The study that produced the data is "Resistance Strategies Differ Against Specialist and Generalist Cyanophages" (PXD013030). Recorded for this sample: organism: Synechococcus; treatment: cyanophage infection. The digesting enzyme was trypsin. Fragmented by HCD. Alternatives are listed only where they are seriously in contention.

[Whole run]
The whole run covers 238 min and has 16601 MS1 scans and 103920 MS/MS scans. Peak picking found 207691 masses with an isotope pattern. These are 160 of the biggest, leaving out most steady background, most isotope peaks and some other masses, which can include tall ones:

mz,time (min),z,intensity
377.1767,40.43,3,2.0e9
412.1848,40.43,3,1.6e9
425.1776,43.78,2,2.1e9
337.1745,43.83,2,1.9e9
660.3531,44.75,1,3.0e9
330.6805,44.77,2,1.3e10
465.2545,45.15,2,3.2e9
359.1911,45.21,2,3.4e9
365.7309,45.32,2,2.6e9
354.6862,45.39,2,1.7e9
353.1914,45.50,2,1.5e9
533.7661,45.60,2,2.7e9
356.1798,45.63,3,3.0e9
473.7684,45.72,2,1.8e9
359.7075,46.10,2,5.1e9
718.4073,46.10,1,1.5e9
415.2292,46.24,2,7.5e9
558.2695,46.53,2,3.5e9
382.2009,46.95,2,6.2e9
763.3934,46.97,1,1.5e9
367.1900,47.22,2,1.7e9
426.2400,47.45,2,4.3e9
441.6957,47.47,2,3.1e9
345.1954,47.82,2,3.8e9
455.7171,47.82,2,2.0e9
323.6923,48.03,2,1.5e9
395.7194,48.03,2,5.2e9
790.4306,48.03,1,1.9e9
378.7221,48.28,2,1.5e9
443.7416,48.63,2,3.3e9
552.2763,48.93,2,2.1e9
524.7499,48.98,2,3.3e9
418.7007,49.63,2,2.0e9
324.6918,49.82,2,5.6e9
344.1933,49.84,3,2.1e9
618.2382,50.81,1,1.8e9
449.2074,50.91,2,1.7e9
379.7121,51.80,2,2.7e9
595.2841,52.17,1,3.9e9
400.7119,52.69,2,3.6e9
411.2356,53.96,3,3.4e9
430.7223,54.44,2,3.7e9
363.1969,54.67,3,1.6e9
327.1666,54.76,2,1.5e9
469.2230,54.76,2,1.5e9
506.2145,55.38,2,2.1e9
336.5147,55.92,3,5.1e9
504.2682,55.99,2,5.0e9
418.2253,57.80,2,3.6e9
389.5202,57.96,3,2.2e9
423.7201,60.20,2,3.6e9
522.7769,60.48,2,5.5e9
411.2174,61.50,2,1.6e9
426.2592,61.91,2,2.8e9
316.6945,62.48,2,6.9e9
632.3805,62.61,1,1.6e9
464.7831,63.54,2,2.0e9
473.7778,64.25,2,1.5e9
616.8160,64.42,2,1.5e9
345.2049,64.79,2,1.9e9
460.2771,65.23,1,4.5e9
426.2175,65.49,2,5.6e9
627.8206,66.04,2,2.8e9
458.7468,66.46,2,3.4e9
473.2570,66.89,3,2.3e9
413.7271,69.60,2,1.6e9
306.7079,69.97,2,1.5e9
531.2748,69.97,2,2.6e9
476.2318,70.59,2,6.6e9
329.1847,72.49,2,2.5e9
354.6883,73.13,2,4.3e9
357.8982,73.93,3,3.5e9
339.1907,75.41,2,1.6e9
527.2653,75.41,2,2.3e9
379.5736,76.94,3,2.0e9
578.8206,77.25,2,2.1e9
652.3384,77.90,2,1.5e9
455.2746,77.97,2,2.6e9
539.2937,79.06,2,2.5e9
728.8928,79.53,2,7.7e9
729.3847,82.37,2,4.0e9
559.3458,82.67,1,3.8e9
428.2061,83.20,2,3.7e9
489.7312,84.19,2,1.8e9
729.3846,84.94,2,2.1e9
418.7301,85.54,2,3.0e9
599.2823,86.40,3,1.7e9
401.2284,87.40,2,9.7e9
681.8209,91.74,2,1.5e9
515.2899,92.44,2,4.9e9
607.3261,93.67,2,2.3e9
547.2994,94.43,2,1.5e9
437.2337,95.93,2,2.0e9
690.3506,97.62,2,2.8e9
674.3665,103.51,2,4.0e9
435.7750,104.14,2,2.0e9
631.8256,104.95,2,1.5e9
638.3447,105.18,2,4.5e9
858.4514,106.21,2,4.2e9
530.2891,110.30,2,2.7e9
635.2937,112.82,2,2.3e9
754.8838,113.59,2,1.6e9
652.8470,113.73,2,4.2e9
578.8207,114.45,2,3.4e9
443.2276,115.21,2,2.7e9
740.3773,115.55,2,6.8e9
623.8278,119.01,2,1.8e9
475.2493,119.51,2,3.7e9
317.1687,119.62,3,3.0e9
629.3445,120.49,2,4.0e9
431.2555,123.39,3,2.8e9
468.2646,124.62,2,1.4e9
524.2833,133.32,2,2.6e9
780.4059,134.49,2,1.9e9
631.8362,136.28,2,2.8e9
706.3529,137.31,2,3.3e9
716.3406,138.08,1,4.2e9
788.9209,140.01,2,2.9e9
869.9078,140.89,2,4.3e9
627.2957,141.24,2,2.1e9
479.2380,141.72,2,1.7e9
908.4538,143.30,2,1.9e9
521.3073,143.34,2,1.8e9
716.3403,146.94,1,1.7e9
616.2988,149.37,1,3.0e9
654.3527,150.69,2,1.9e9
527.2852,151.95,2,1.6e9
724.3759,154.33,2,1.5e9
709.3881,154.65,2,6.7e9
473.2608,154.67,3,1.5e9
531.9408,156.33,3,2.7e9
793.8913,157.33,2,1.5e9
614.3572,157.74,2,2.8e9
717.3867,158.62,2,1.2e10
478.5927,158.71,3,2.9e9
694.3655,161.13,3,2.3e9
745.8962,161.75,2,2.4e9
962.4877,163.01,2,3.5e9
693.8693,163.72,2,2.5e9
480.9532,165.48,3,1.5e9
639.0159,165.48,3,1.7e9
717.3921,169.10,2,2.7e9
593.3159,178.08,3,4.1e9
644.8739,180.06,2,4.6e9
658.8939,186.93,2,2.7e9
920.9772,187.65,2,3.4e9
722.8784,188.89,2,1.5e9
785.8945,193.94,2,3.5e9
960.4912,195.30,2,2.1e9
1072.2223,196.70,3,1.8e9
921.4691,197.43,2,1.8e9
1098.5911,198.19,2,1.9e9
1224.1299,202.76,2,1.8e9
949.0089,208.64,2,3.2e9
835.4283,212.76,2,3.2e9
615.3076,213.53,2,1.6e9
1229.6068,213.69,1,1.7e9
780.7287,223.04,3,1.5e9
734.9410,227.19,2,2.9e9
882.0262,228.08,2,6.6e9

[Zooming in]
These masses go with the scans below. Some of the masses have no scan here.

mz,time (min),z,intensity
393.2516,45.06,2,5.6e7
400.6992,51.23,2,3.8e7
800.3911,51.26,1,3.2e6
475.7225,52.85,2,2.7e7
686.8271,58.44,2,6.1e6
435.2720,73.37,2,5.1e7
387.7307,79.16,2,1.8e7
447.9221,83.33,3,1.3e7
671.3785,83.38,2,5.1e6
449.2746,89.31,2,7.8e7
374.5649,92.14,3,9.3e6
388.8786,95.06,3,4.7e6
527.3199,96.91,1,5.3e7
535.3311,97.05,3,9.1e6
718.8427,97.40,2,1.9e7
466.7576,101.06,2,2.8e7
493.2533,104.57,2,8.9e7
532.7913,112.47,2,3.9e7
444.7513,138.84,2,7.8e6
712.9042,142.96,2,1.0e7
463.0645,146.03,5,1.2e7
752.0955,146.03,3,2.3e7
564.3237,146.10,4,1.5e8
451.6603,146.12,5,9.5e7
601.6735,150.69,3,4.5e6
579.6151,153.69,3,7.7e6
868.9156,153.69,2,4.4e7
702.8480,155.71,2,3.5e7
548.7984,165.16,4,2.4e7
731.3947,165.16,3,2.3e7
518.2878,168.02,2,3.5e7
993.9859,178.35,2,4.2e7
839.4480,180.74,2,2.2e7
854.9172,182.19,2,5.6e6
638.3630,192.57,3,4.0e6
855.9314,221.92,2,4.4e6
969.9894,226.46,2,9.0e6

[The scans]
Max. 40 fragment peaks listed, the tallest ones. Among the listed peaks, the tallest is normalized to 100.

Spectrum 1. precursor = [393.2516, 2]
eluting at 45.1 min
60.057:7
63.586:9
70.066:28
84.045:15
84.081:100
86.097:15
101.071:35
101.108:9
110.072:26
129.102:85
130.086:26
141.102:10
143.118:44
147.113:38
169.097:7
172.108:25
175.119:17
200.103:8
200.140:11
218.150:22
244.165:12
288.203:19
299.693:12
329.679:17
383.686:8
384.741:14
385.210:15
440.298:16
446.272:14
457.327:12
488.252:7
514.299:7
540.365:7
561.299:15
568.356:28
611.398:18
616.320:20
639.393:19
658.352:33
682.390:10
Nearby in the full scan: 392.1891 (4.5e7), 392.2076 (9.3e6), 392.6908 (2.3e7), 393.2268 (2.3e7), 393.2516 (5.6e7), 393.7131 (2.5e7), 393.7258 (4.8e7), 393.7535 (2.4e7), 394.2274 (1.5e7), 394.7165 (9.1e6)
Top hit: RVLAQAK 0.90
Peak labels:
mz,ion
84.081,imm. K-NH3
129.102,y1-H2O+
147.113,y1+
101.071,imm. Q
568.356,b5+
130.086,y1-NH3+
218.150,y2+
639.393,b6+
611.398,a6+
440.298,b4+
84.045,imm. Q-NH3
86.097,imm. L/I
384.741,p-NH3++
200.140,y2-H2O+
101.108,imm. K
540.365,a5+

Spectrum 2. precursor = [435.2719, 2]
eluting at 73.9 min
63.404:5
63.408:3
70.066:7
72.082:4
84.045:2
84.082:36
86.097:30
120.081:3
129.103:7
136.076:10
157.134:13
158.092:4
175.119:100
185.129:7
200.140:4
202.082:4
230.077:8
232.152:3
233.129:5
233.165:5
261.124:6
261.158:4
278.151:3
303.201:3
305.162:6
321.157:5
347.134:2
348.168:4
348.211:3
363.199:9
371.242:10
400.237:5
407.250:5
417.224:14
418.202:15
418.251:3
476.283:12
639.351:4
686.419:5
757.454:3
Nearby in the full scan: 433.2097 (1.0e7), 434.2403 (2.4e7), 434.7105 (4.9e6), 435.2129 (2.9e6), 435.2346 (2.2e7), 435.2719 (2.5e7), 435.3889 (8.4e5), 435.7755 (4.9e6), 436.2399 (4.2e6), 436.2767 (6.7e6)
Top hit: unidentified

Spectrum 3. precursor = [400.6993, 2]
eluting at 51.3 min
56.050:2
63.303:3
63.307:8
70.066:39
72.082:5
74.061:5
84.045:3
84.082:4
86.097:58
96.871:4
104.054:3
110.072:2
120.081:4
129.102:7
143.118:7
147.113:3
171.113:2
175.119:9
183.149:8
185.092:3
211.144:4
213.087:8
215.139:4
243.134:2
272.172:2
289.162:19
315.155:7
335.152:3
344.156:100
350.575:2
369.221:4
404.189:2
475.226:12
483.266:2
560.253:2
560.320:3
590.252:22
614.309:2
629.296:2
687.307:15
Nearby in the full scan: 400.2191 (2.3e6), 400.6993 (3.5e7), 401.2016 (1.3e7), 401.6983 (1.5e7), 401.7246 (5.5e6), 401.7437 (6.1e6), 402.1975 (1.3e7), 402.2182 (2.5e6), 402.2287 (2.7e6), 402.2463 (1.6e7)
Top hit: LPDADNR 0.99
Peak labels:
mz,ion
344.156,y6++
86.097,imm. L/I
70.066,imm. P
590.252,y5+
289.162,y2+
687.307,y6+
475.226,y4+
175.119,y1+
183.149,a2+
213.087,int(PD)
211.144,b2+
185.092,int(PD-CO)
335.152,y6-H2O++
404.189,y3+

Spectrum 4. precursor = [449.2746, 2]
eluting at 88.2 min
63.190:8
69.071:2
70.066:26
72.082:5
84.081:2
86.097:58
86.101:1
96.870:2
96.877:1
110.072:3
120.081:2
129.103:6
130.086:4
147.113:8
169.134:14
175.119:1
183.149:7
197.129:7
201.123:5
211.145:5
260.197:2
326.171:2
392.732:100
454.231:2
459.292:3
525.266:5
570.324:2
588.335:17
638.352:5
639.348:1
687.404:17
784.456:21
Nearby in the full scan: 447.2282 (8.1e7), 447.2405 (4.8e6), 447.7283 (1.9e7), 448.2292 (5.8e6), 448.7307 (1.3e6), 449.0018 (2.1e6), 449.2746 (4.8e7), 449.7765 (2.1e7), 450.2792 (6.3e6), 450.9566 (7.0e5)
Top hit: IPVEQALK 0.99
Peak labels:
mz,ion
392.732,y7++
86.097,imm. L/I
70.066,imm. P
784.456,y7+
687.404,y6+
588.335,y5+
169.134,int(PV-CO)
147.113,y1+
183.149,a2+
197.129,int(PV)
129.103,y1-H2O+
525.266,int(PVEQA)
211.145,b2+
72.082,imm. V
638.352,b6+
130.086,y1-NH3+
459.292,y4+
84.081,imm. K-NH3
326.171,int(PVE)
454.231,int(PVEQ)
260.197,y2+
570.324,y5-H2O+

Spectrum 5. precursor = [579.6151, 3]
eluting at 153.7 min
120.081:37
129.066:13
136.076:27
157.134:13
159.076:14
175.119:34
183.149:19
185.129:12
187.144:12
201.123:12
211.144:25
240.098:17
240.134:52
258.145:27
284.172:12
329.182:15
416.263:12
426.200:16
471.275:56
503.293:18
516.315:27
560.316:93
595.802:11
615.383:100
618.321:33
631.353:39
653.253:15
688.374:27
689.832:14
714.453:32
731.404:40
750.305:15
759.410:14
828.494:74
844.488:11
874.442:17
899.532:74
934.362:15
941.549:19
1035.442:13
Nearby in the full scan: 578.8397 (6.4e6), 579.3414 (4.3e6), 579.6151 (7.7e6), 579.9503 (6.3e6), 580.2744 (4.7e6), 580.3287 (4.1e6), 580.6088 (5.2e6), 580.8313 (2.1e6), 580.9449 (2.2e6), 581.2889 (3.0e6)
Top hit: FFQDDPLDGAAGSVAAR 0.99
Peak labels:
mz,ion
560.316,y6+
240.134,int(SVA-H2O)
631.353,y7+
120.081,imm. F
175.119,y1+
258.145,int(SVA)
503.293,y5+
874.442,y10+
653.253,b5+
329.182,int(SVAA)
750.305,b6+
759.410,y9+
1035.442,b9+
416.263,y4+

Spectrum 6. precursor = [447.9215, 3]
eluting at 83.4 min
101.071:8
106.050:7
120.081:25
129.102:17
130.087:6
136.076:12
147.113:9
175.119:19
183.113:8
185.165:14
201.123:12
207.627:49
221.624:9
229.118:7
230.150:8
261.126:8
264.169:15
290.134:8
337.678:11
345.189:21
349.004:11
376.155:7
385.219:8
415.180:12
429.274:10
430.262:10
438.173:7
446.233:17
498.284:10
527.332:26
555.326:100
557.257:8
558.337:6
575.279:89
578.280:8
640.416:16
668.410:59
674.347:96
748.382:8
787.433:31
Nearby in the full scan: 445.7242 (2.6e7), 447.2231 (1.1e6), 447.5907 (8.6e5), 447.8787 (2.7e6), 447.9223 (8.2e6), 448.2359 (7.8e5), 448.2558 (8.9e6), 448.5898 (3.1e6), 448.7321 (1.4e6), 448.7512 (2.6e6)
Top hit: SRTPLLVERPSS 0.99
Peak labels:
mz,ion
555.326,b5+
674.347,y6+
575.279,y5+
668.410,b6+
787.433,y7+
527.332,a5+
345.189,b3+
446.233,y4+
640.416,a6+
201.123,int(VE-CO)
337.678,y6++
221.624,b4++
385.219,int(VER)
290.134,y3+
229.118,int(VE)
106.050,y1+

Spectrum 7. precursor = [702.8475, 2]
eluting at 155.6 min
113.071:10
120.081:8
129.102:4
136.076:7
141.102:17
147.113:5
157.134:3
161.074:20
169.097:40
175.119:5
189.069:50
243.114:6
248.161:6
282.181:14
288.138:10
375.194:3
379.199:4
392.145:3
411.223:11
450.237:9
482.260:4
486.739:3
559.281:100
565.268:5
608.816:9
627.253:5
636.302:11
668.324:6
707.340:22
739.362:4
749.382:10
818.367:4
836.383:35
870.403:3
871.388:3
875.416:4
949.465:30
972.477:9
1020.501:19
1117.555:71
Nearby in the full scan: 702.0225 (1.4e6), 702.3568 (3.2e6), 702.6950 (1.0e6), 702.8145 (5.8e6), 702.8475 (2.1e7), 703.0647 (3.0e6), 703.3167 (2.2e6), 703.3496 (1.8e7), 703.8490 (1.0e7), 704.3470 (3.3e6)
Top hit: GMVPAIEAADAMTK 0.99
Peak labels:
mz,ion
559.281,y11++
1117.555,y11+
189.069,b2+
169.097,int(PA)
836.383,y8+
949.465,y9+
707.340,y7+
161.074,a2+
1020.501,y10+
141.102,int(PA-CO)
282.181,int(PAI)
636.302,y6+
411.223,int(PAIE)
288.138,b3+
450.237,y4+
608.816,y12++
248.161,y2+
565.268,y5+
147.113,y1+
379.199,y3+
129.102,y1-H2O+
482.260,int(PAIEA)
818.367,y8-H2O+

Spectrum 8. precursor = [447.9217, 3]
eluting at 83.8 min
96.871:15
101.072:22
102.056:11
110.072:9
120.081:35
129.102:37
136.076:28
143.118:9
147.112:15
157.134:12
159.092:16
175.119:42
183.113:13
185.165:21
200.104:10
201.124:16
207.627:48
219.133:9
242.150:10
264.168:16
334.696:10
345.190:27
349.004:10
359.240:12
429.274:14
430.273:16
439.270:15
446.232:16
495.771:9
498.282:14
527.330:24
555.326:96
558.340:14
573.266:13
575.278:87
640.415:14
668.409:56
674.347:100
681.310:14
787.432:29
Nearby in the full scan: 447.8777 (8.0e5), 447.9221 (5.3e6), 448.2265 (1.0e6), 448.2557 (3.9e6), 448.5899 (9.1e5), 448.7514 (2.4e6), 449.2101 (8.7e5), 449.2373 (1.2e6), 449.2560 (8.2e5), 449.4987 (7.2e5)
Same precursor as scan 6 and at about the same time. The peaks in common include scan 6's b3+, b5+, b6+, y4+, y5+, y6+ and y7+.
Top hit: SRTPLLVERPSS 0.90
Peak labels:
mz,ion
674.347,y6+
555.326,b5+
575.278,y5+
668.409,b6+
787.432,y7+
345.190,b3+
527.330,a5+
446.232,y4+
640.415,a6+
102.056,imm. E

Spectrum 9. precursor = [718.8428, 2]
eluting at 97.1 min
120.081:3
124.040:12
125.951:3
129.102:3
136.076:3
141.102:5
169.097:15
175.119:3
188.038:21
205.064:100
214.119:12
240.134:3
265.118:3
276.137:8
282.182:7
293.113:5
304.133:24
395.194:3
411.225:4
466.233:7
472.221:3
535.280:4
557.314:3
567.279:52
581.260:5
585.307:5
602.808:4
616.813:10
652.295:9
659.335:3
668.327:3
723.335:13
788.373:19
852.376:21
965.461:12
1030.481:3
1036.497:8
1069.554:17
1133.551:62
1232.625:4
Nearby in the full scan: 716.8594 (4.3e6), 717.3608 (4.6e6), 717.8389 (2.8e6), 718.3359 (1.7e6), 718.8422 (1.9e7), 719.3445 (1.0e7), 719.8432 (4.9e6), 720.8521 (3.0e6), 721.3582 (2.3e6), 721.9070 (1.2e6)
Top hit: GM[+15.9949]VPAIEAADAM[+15.9949]TK 0.99
Peak labels:
mz,ion
205.064,b2+
1133.551,y11+
567.279,y11++
304.133,b3+
852.376,y8+
1069.554,y11-CH4SO+
169.097,int(PA)
723.335,y7+
965.461,y9+
616.813,y12++
652.295,y6+
276.137,a3+
1036.497,y10+
466.233,y4+
282.182,int(PAI)
585.307,b6+
581.260,y5+
141.102,int(PA-CO)
411.225,int(PAIE)
535.280,y11-CH4SO++
1232.625,y12+
240.134,b3-CH4SO+
129.102,y1-H2O+
395.194,y3+
557.314,a6+
659.335,y7-CH4SO+
472.221,b5+

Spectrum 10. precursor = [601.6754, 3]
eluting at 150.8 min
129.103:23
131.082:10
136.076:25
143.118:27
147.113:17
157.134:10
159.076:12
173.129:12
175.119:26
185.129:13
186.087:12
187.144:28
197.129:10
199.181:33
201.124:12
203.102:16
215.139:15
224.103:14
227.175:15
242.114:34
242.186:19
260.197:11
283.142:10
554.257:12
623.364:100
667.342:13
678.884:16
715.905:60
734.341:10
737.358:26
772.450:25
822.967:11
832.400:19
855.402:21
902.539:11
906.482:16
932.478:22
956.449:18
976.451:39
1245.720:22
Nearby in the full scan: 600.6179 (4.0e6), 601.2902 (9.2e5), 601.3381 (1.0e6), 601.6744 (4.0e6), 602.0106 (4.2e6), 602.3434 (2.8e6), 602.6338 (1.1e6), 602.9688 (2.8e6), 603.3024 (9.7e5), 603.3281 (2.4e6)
Top hit: GTTLGQPFVK[+57.0215]DATVALK 0.30 / GTTLGQPFVKD[+57.0215]ATVALK 0.10
Peak labels for the first candidate:
mz,ion
623.364,y11++
715.905,y13++
242.114,b3-H2O+
772.450,y14++
129.103,y1-H2O+
1245.720,y11+
242.186,y2-H2O+
147.113,y1+
678.884,y12-NH3++
159.076,b2+
260.197,y2+
822.967,y15++
902.539,y8+
283.142,int(GQP)
131.082,a2+

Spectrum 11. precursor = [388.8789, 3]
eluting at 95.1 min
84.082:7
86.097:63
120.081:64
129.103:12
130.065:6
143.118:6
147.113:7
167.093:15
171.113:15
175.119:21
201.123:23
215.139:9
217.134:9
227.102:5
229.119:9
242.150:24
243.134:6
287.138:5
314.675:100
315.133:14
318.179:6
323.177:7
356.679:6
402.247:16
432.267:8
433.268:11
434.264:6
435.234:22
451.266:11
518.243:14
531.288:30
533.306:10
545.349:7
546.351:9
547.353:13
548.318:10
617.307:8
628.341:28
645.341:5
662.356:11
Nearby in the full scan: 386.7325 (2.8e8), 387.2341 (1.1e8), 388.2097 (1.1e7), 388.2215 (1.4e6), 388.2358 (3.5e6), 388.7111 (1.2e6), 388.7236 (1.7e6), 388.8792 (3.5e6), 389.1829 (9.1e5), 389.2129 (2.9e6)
Top hit: RDM[+15.9949]VVLPYR 0.99
Peak labels:
mz,ion
86.097,imm. L/I
531.288,y4-NH3+
435.234,y3+
175.119,y1+
518.243,b4+
548.318,y4+
617.307,b5+

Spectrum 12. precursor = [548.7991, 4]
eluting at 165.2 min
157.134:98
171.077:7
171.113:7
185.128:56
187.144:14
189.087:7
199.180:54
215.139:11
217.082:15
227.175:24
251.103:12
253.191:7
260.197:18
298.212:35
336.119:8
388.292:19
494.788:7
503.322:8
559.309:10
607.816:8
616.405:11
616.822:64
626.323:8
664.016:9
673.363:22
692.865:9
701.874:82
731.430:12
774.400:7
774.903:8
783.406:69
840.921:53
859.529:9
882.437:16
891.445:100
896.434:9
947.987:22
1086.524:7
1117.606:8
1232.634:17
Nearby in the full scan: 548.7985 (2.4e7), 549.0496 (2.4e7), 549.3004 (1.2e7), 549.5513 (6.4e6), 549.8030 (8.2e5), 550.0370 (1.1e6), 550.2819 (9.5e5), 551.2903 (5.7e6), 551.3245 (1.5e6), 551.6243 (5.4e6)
Top hit: ALILTDYGIDEEKDIDKLK 0.99
Peak labels:
mz,ion
891.445,y15++
157.134,a2+
701.874,y12++
783.406,y13++
616.822,y10++
185.128,b2+
199.180,int(LI-CO)
840.921,y14++
298.212,b3+
227.175,int(LI)
673.363,y11++
947.987,y16++
388.292,y3+
260.197,y2+
1232.634,y10+
882.437,y15-H2O++
217.082,int(TD)
187.144,int(LT-CO)
731.430,y6+
215.139,int(LT)
616.405,y5+
559.309,y9++
692.865,y12-H2O++
859.529,y7+
336.119,int(DYG)
607.816,y10-H2O++
1117.606,y9+
774.903,y13-H2O++ isotope
503.322,y4+
189.087,int(TD-CO)
171.113,int(GI)
774.400,y13-H2O++
494.788,y8++

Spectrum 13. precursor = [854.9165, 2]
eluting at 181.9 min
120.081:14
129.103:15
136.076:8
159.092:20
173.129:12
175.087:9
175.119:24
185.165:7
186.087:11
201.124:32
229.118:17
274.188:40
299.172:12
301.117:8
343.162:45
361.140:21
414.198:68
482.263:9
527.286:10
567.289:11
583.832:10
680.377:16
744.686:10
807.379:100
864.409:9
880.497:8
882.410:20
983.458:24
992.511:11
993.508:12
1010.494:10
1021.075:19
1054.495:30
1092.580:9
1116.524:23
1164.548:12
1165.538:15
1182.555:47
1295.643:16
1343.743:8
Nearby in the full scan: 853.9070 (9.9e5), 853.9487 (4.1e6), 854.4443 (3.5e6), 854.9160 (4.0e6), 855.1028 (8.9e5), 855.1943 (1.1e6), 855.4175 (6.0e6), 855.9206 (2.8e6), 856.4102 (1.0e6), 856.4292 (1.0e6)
Top hit: DLNAIQATGW[+15.9949]FSDVR 0.70
Peak labels:
mz,ion
807.379,y6-H2O+
414.198,b4+
1182.555,y10+
343.162,b3+
274.188,y2+
201.124,a2+
1054.495,y9+
175.119,y1+
983.458,y8+
159.092,imm. W
882.410,y7+
229.118,b2+
1295.643,y11+
1165.538,y10-NH3+
120.081,imm. F
299.172,int(LNA)
1164.548,y10-H2O+
186.087,int(NA)
527.286,b5+

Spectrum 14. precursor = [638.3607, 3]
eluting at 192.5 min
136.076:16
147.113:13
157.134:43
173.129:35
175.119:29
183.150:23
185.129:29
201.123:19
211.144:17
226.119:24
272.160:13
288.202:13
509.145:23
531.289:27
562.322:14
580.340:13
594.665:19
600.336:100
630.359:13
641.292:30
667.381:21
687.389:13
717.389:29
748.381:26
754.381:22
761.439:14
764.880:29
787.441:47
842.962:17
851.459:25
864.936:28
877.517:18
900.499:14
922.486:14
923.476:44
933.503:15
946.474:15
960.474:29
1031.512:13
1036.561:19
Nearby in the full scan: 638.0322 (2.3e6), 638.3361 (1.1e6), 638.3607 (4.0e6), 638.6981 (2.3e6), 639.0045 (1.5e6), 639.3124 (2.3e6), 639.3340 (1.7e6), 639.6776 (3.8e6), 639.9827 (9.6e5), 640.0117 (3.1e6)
Top hit: GK[+57.0215]VPVEPLLSTQWFVR 0.20 / [+57.0215]-GKVPVEPLLSTQWFVR 0.10
Peak labels for the first candidate:
mz,ion
923.476,y7+
175.119,y1+
226.119,b2-NH3+
667.381,b6+
1036.561,y8+
877.517,b8+

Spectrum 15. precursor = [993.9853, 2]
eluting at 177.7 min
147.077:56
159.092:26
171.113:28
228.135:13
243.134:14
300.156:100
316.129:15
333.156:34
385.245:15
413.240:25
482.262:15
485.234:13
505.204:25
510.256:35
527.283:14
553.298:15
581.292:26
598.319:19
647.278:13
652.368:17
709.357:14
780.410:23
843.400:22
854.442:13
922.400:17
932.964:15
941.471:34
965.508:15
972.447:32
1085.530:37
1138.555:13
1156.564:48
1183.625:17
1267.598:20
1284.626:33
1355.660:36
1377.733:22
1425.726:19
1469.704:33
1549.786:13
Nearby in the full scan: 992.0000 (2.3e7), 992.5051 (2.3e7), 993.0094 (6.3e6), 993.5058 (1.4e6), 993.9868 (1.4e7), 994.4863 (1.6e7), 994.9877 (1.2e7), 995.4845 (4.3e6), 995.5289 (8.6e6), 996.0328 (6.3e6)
Top hit: unknown

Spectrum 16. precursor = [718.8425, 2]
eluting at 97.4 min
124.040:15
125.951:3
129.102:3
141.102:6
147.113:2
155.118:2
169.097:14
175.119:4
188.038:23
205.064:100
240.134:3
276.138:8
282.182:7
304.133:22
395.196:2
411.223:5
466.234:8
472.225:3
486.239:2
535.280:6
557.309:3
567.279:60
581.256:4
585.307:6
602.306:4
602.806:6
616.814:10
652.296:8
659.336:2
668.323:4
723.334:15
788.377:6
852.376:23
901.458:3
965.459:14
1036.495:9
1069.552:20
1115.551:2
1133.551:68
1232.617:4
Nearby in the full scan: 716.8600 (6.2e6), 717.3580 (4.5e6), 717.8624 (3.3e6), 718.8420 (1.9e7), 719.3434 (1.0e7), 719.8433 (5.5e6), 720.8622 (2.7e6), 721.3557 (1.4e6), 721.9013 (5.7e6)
The same precursor as scan 9 and at about the same time. Recurring here: scan 9's y7+, y8+, y9+, y10+, y11+, y11++, y12+ and y12++.
Top hit: GM[+15.9949]VPAIEAADAM[+15.9949]TK 0.99
Peak labels:
mz,ion
205.064,b2+
1133.551,y11+
567.279,y11++
852.376,y8+
304.133,b3+
1069.552,y11-CH4SO+
723.334,y7+
169.097,int(PA)
965.459,y9+
616.814,y12++
1036.495,y10+
652.296,y6+
466.234,y4+
276.138,a3+
282.182,int(PAI)
788.377,y8-CH4SO+
585.307,b6+
141.102,int(PA-CO)
535.280,y11-CH4SO++
411.223,int(PAIE)
1232.617,y12+
581.256,y5+
129.102,y1-H2O+
557.309,a6+
240.134,b3-CH4SO+
901.458,y9-CH4SO+
472.225,b5+
147.113,y1+
395.196,y3+
659.336,y7-CH4SO+

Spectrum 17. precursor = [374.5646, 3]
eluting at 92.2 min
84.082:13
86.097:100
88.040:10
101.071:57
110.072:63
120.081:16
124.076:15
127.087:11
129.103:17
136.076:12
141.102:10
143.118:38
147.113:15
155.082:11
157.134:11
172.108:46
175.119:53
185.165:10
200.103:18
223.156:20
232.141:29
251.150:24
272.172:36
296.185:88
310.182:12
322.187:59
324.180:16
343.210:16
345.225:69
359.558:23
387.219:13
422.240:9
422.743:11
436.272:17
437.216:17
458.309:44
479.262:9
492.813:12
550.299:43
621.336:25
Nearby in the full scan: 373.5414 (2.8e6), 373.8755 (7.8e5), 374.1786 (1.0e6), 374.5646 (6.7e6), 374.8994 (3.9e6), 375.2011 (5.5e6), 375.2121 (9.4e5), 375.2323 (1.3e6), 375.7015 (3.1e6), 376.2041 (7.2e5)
Top hit: HLVEK[+57.0215]LLGR 0.90
Peak labels:
mz,ion
86.097,imm. L/I
345.225,y3+
110.072,imm. H
175.119,y1+
458.309,y4+
232.141,y2+
251.150,b2+
223.156,a2+
436.272,y7++
324.180,b5-NH3++
492.813,y8++
479.262,b4+

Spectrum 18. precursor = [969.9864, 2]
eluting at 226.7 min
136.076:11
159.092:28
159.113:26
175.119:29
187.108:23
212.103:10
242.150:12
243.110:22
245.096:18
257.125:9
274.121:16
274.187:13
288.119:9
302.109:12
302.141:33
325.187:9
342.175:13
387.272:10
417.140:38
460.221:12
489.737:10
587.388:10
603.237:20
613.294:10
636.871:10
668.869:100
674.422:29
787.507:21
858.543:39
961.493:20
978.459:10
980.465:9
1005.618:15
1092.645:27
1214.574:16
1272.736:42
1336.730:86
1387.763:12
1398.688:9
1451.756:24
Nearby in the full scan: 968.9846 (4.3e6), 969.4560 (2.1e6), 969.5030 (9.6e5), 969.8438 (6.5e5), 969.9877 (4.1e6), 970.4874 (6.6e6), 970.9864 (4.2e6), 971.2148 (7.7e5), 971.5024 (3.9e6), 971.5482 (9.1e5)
Top hit: SVDWDPM[+15.9949]SFALSSLIVR 0.95
Peak labels:
mz,ion
668.869,y12++
1336.730,y12+
1272.736,y12-CH4SO+
858.543,y8+
417.140,int(DWD)
175.119,y1+
674.422,y6+
159.092,imm. W
1092.645,y10+
159.113,a2+
1451.756,y13+
187.108,b2+
787.507,y7+
603.237,b5+
245.096,int(PM[+15.9949])
1005.618,y9+
274.187,y2+
1387.763,y13-CH4SO+
587.388,y5+
636.871,y12-CH4SO++
387.272,y3+

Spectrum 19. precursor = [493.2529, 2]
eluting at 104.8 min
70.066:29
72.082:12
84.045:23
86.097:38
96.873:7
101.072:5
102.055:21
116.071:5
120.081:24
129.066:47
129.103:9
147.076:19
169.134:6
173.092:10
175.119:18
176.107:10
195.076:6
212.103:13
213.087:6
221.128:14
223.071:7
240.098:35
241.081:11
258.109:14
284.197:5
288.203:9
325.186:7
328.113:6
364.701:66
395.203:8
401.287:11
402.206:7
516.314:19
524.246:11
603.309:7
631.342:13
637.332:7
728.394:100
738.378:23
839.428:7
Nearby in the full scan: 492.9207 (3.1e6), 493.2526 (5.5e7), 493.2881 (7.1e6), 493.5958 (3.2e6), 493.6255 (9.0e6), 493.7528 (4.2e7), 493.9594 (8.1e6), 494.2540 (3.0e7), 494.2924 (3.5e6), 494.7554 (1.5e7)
Top hit: EQPDDLLR 0.99
Peak labels:
mz,ion
728.394,y6+
364.701,y6++
86.097,imm. L/I
240.098,b2-H2O+
70.066,imm. P
84.045,imm. E-H2O
102.055,a1+
516.314,y4+
175.119,y1+
258.109,b2+
631.342,y5+
241.081,b2-NH3+
401.287,y3+
288.203,y2+
839.428,y7-NH3+
213.087,int(PD)
328.113,int(PDD)
101.072,imm. Q

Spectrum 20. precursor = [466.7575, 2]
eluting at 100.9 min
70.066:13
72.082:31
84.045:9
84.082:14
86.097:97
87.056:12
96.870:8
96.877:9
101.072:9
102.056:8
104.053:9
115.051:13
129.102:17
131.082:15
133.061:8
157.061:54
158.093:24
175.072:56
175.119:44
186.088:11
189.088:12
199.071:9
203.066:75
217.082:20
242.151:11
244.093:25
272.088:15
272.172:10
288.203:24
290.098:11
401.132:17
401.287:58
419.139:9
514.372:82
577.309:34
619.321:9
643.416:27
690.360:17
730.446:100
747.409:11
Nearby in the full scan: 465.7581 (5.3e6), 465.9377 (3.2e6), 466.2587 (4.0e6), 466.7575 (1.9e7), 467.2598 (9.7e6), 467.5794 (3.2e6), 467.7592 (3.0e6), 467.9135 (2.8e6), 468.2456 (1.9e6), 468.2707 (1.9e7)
Top hit: SDSEILLR 0.99
Peak labels:
mz,ion
730.446,y6+
86.097,imm. L/I
514.372,y4+
203.066,b2+
401.287,y3+
175.072,a2+
175.119,y1+
643.416,y5+
288.203,y2+
158.093,y1-NH3+
217.082,int(SE)
401.132,b4-H2O+
272.088,b3-H2O+
189.088,int(SE-CO)
290.098,b3+
84.045,imm. E-H2O
199.071,int(SE-H2O)
419.139,b4+
102.056,imm. E

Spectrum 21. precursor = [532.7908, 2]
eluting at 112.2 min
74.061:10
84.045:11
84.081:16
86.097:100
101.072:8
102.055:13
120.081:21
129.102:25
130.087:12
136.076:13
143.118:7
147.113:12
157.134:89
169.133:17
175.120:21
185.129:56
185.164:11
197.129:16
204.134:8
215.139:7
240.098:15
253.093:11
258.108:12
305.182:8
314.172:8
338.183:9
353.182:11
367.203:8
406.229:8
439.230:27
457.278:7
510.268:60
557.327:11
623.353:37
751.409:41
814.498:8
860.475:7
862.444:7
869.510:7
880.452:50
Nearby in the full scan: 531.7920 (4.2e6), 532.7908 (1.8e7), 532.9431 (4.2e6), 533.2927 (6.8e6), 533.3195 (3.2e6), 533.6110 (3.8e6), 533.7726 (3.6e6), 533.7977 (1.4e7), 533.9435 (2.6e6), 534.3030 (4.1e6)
Top hit: ALEQLATYR 0.99
Peak labels:
mz,ion
86.097,imm. L/I
157.134,a2+
510.268,y4+
185.129,b2+
880.452,y7+
751.409,y6+
623.353,y5+
439.230,y3+
175.120,y1+
240.098,int(EQ-H2O)
102.055,imm. E
136.076,imm. Y
258.108,int(EQ)
84.045,imm. E-H2O
74.061,imm. T
338.183,y2+
367.203,y6-H2O++
101.072,imm. Q
314.172,b3+
862.444,y7-H2O+

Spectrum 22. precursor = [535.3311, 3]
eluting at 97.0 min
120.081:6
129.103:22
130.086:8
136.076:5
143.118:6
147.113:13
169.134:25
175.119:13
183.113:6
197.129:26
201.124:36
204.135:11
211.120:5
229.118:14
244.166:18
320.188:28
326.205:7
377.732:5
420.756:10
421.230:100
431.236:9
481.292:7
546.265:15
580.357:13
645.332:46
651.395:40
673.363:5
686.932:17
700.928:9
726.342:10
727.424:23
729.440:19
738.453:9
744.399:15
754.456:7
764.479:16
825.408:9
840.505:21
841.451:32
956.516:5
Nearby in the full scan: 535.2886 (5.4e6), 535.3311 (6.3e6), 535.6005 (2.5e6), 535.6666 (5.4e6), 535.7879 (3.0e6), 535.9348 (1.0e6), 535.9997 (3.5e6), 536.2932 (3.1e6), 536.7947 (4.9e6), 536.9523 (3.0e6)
Top hit: unknown

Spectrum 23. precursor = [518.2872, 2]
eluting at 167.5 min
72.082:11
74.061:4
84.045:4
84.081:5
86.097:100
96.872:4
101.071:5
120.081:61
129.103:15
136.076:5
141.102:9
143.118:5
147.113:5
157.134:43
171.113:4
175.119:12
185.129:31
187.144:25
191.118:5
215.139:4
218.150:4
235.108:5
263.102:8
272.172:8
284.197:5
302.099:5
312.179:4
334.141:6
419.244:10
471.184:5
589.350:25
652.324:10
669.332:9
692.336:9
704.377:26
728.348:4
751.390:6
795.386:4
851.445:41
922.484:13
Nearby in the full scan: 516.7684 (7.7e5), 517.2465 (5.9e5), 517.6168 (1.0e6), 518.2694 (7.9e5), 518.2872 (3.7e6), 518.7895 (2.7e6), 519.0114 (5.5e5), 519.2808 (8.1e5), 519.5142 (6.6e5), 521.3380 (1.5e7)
Top hit: LAFDAVMLR 0.99
Peak labels:
mz,ion
86.097,imm. L/I
120.081,imm. F
157.134,a2+
851.445,y7+
185.129,b2+
704.377,y6+
589.350,y5+
922.484,y8+
175.119,y1+
72.082,imm. V
419.244,y3+
263.102,int(FD)
334.141,int(AFD)
235.108,int(FD-CO)
143.118,int(AV-CO)
171.113,int(AV)

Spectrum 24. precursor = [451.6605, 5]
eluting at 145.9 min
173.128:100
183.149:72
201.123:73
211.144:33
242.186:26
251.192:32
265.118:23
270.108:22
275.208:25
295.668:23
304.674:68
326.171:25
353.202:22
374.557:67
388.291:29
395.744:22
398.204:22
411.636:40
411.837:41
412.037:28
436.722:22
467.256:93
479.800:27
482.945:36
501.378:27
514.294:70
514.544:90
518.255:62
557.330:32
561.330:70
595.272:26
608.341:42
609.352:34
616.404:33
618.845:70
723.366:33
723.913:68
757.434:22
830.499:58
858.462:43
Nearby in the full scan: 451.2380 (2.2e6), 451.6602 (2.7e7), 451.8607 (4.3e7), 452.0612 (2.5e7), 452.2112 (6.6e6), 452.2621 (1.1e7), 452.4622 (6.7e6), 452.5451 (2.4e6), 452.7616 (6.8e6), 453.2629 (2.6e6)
Top hit: LSPIKPGDPIDYKDVDLLKK 0.99
Peak labels:
mz,ion
173.128,a2+
201.123,b2+
183.149,int(PI-CO)
561.330,y9++
618.845,y10++
723.913,y12++
374.557,y9+++
830.499,y7+
858.462,y15++
608.341,int(PIKPGD)
411.837,y18^5 isotope
411.636,y18^5
482.945,y12+++
616.404,y5+
211.144,int(PI)
251.192,y4++
388.291,y3+
412.037,y18^5 2nd isotope
479.800,y8++
501.378,y4+
595.272,int(PGDPID)
242.186,int(IK)
275.208,y2+
326.171,int(DPI)
398.204,int(KPGD)
270.108,int(PGD)

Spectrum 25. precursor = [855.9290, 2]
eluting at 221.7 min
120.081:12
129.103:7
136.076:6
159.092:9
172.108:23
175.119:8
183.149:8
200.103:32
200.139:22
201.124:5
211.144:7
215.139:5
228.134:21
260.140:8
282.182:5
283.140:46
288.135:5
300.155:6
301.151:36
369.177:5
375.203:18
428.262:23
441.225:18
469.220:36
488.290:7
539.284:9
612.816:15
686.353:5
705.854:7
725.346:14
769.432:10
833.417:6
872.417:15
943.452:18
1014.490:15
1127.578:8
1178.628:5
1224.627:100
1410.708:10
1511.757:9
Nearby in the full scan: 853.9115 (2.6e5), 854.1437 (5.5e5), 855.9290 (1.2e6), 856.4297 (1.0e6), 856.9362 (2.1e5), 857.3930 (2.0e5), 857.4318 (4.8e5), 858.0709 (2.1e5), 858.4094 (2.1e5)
Top hit: none found

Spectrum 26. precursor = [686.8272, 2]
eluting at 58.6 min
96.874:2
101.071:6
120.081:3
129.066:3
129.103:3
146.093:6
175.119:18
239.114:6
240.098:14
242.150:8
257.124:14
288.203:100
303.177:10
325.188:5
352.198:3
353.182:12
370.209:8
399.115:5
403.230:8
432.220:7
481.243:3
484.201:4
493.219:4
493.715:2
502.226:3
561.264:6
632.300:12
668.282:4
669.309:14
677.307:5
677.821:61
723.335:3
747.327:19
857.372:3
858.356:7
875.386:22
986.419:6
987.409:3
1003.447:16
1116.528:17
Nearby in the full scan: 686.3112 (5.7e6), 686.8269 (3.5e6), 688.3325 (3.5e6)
Top hit: QQLQQDAEEQR 0.99
Peak labels:
mz,ion
677.821,p-H2O++
875.386,y7+
747.327,y6+
175.119,y1+
1116.528,y9+
1003.447,y8+
257.124,b2+
240.098,b2-NH3+
632.300,y5+
353.182,b3-NH3+
303.177,y2+
242.150,int(QL)
370.209,b3+
432.220,y3+
858.356,y7-NH3+
101.071,a1+
239.114,b2-H2O+
986.419,y8-NH3+
561.264,y4+
493.219,y8-H2O++
481.243,b4-NH3+
352.198,b3-H2O+
723.335,b6-H2O+
857.372,y7-H2O+
502.226,y8++
493.715,y8-NH3++

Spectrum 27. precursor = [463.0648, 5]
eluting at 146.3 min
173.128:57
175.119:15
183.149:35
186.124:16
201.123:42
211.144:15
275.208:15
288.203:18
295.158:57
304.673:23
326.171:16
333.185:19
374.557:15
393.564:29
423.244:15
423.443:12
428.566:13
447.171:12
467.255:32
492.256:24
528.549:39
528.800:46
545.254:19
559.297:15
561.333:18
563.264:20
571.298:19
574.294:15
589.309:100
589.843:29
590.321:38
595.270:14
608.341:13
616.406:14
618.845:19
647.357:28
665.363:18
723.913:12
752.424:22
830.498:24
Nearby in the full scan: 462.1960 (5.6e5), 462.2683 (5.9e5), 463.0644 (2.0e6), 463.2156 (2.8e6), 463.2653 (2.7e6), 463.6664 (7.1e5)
Top hit: LSPIKPGDPIDYK[+57.0215]DVDLLKK 0.15 / LSPIK[+57.0215]PGDPIDYKDVDLLKK 0.10 / [+57.0215]-LSPIKPGDPIDYKDVDLLKK 0.05
Peak labels for the first candidate:
mz,ion
173.128,a2+
201.123,b2+
393.564,y9+++
589.843,y9++
647.357,y10++
830.498,y7+
752.424,y12++
326.171,int(DPI)
275.208,y2+
559.297,y14+++
616.406,y5+
595.270,int(PGDPID)
608.341,int(PIKPGD)

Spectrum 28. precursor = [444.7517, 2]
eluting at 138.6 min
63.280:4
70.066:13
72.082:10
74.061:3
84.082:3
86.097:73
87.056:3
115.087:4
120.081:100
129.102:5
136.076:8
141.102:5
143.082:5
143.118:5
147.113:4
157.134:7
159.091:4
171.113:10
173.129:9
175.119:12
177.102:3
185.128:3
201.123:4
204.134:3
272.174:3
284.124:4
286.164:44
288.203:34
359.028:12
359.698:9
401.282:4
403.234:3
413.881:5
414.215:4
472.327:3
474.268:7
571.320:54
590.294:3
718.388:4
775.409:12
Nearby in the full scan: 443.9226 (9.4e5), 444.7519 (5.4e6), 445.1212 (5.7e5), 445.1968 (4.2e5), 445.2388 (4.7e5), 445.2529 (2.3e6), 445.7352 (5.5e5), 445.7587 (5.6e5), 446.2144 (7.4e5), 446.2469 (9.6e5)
Top hit: LGFPADLR 0.99
Peak labels:
mz,ion
120.081,imm. F
86.097,imm. L/I
571.320,y5+
286.164,y5++
288.203,y2+
70.066,imm. P
775.409,y7+
175.119,y1+
171.113,b2+
359.698,y6++
474.268,y4+
143.118,a2+
718.388,y6+
284.124,int(PAD)
403.234,y3+

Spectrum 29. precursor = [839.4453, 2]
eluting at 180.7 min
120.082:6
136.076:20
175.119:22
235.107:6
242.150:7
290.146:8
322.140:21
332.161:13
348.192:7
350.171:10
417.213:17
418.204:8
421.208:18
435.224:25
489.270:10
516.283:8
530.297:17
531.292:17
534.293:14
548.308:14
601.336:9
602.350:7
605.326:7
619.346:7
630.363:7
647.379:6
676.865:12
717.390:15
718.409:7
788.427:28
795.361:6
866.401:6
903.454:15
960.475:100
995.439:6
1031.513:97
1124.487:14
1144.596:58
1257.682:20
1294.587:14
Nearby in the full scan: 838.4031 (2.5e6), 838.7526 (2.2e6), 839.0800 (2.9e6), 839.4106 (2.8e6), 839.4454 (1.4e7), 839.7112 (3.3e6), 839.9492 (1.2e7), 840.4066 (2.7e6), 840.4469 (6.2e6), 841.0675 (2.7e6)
Top hit: VSYALLAGDASVLQDR 0.99
Peak labels:
mz,ion
960.475,y9+
1031.513,y10+
1144.596,y11+
788.427,y7+
435.224,int(SYAL)
175.119,y1+
322.140,int(SYA)
1257.682,y12+
136.076,imm. Y
421.208,b4+
531.292,y4+
717.390,y6+
903.454,y8+
534.293,b5+
332.161,b3-H2O+
350.171,b3+
418.204,y3+
290.146,y2+
516.283,b5-H2O+
242.150,int(LQ)
718.409,b7+
348.192,int(YAL)
630.363,y5+
235.107,int(YA)
647.379,b6+

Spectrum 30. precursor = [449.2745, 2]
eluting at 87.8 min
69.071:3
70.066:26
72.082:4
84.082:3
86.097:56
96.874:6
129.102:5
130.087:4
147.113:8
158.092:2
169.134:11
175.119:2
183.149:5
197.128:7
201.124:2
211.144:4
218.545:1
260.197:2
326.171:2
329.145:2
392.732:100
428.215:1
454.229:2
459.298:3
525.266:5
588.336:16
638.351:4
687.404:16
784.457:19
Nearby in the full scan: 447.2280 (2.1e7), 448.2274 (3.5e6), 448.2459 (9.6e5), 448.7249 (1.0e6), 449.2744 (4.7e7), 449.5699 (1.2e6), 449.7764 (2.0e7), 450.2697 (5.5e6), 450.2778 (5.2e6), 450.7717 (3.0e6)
The same precursor as scan 4 and at about the same time. Shared peaks include that scan's b6+, y1+, y2+, y4+, y5+, y6+, y7+ and y7++.
Top hit: IPVEQALK 0.99
Peak labels:
mz,ion
392.732,y7++
86.097,imm. L/I
70.066,imm. P
784.457,y7+
687.404,y6+
588.336,y5+
169.134,int(PV-CO)
147.113,y1+
197.128,int(PV)
525.266,int(PVEQA)
129.102,y1-H2O+
183.149,a2+
211.144,b2+
638.351,b6+
72.082,imm. V
130.087,y1-NH3+
84.082,imm. K-NH3
459.298,y4+
454.229,int(PVEQ)
326.171,int(PVE)
260.197,y2+
329.145,int(EQA)
428.215,int(VEQA)

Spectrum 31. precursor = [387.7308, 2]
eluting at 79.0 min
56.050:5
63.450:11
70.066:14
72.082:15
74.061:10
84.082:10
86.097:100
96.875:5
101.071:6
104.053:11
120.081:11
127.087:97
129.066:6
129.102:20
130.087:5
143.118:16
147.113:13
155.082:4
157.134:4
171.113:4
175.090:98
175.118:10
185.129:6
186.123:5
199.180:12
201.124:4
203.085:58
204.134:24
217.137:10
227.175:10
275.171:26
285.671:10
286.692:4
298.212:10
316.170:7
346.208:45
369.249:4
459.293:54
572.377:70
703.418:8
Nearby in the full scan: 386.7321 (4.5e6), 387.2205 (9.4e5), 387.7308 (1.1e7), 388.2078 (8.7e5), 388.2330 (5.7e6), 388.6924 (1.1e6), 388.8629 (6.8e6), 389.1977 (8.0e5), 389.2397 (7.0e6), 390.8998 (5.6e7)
Top hit: AMILAAGK 0.99
Peak labels:
mz,ion
86.097,imm. L/I
175.090,a2+
572.377,y6+
203.085,b2+
459.293,y5+
346.208,y4+
275.171,y3+
204.134,y2+
129.102,y1-H2O+
147.113,y1+
199.180,int(IL-CO)
104.053,imm. M
227.175,int(IL)
298.212,int(ILA)
84.082,imm. K-NH3
703.418,y7+
316.170,b3+
129.066,int(AG)
101.071,int(AG-CO)
185.129,int(LA)
130.087,y1-NH3+
186.123,y2-H2O+
157.134,int(LA-CO)
369.249,int(ILAA)
286.692,y6++

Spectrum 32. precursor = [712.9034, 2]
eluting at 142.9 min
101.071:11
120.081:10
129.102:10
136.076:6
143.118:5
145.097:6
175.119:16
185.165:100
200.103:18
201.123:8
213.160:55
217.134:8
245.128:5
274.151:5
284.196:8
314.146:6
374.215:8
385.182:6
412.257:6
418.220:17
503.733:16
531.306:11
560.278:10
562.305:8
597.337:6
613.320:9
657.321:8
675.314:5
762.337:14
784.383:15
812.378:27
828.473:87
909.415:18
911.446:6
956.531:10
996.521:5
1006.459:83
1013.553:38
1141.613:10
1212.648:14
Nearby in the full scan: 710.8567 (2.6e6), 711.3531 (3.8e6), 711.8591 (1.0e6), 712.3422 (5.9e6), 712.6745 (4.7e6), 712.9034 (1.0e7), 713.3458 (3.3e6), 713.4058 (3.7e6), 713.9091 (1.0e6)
Top hit: VLAQGQPTVIGWR 0.99
Peak labels:
mz,ion
185.165,a2+
828.473,y7+
213.160,b2+
1013.553,y9+
200.103,int(AQ)
418.220,y3+
175.119,y1+
1212.648,y11+
531.306,y4+
101.071,imm. Q
1141.613,y10+
956.531,y8+
284.196,b3+
562.305,y10-H2O++
201.123,int(TV)
597.337,b6+
314.146,int(QGQ)
385.182,int(AQGQ)
412.257,b4+
996.521,y9-NH3+

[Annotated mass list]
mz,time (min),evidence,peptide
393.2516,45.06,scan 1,RVLAQAK
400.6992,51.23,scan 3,LPDADNR
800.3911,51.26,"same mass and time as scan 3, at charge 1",LPDADNR
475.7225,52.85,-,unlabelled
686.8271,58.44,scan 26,QQLQQDAEEQR
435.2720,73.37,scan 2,unlabelled
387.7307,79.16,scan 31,AMILAAGK
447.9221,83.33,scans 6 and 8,SRTPLLVERPSS
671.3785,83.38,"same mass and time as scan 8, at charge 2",SRTPLLVERPSS
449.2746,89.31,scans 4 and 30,IPVEQALK
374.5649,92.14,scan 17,HLVEK[+57.0215]LLGR
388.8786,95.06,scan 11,RDM[+15.9949]VVLPYR
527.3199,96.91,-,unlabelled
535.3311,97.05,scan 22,unlabelled
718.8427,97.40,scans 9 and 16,GM[+15.9949]VPAIEAADAM[+15.9949]TK
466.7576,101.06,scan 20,SDSEILLR
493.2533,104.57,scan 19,EQPDDLLR
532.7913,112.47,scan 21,ALEQLATYR
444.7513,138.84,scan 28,LGFPADLR
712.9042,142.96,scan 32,VLAQGQPTVIGWR
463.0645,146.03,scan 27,LSPIKPGDPIDYK[+57.0215]DVDLLKK (only a guess)
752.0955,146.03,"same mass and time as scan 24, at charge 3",LSPIKPGDPIDYKDVDLLKK
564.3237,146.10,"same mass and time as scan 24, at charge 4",LSPIKPGDPIDYKDVDLLKK
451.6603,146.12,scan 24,LSPIKPGDPIDYKDVDLLKK
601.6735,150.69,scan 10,GTTLGQPFVK[+57.0215]DATVALK (only a guess)
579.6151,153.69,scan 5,FFQDDPLDGAAGSVAAR
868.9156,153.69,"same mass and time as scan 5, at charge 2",FFQDDPLDGAAGSVAAR
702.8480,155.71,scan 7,GMVPAIEAADAMTK
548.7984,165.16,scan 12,ALILTDYGIDEEKDIDKLK
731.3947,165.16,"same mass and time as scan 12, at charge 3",ALILTDYGIDEEKDIDKLK
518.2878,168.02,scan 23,LAFDAVMLR
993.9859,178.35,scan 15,unlabelled
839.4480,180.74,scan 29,VSYALLAGDASVLQDR
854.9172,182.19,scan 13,DLNAIQATGW[+15.9949]FSDVR (uncertain)
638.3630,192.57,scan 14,GK[+57.0215]VPVEPLLSTQWFVR (only a guess)
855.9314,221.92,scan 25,unlabelled
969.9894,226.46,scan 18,SVDWDPM[+15.9949]SFALSSLIVR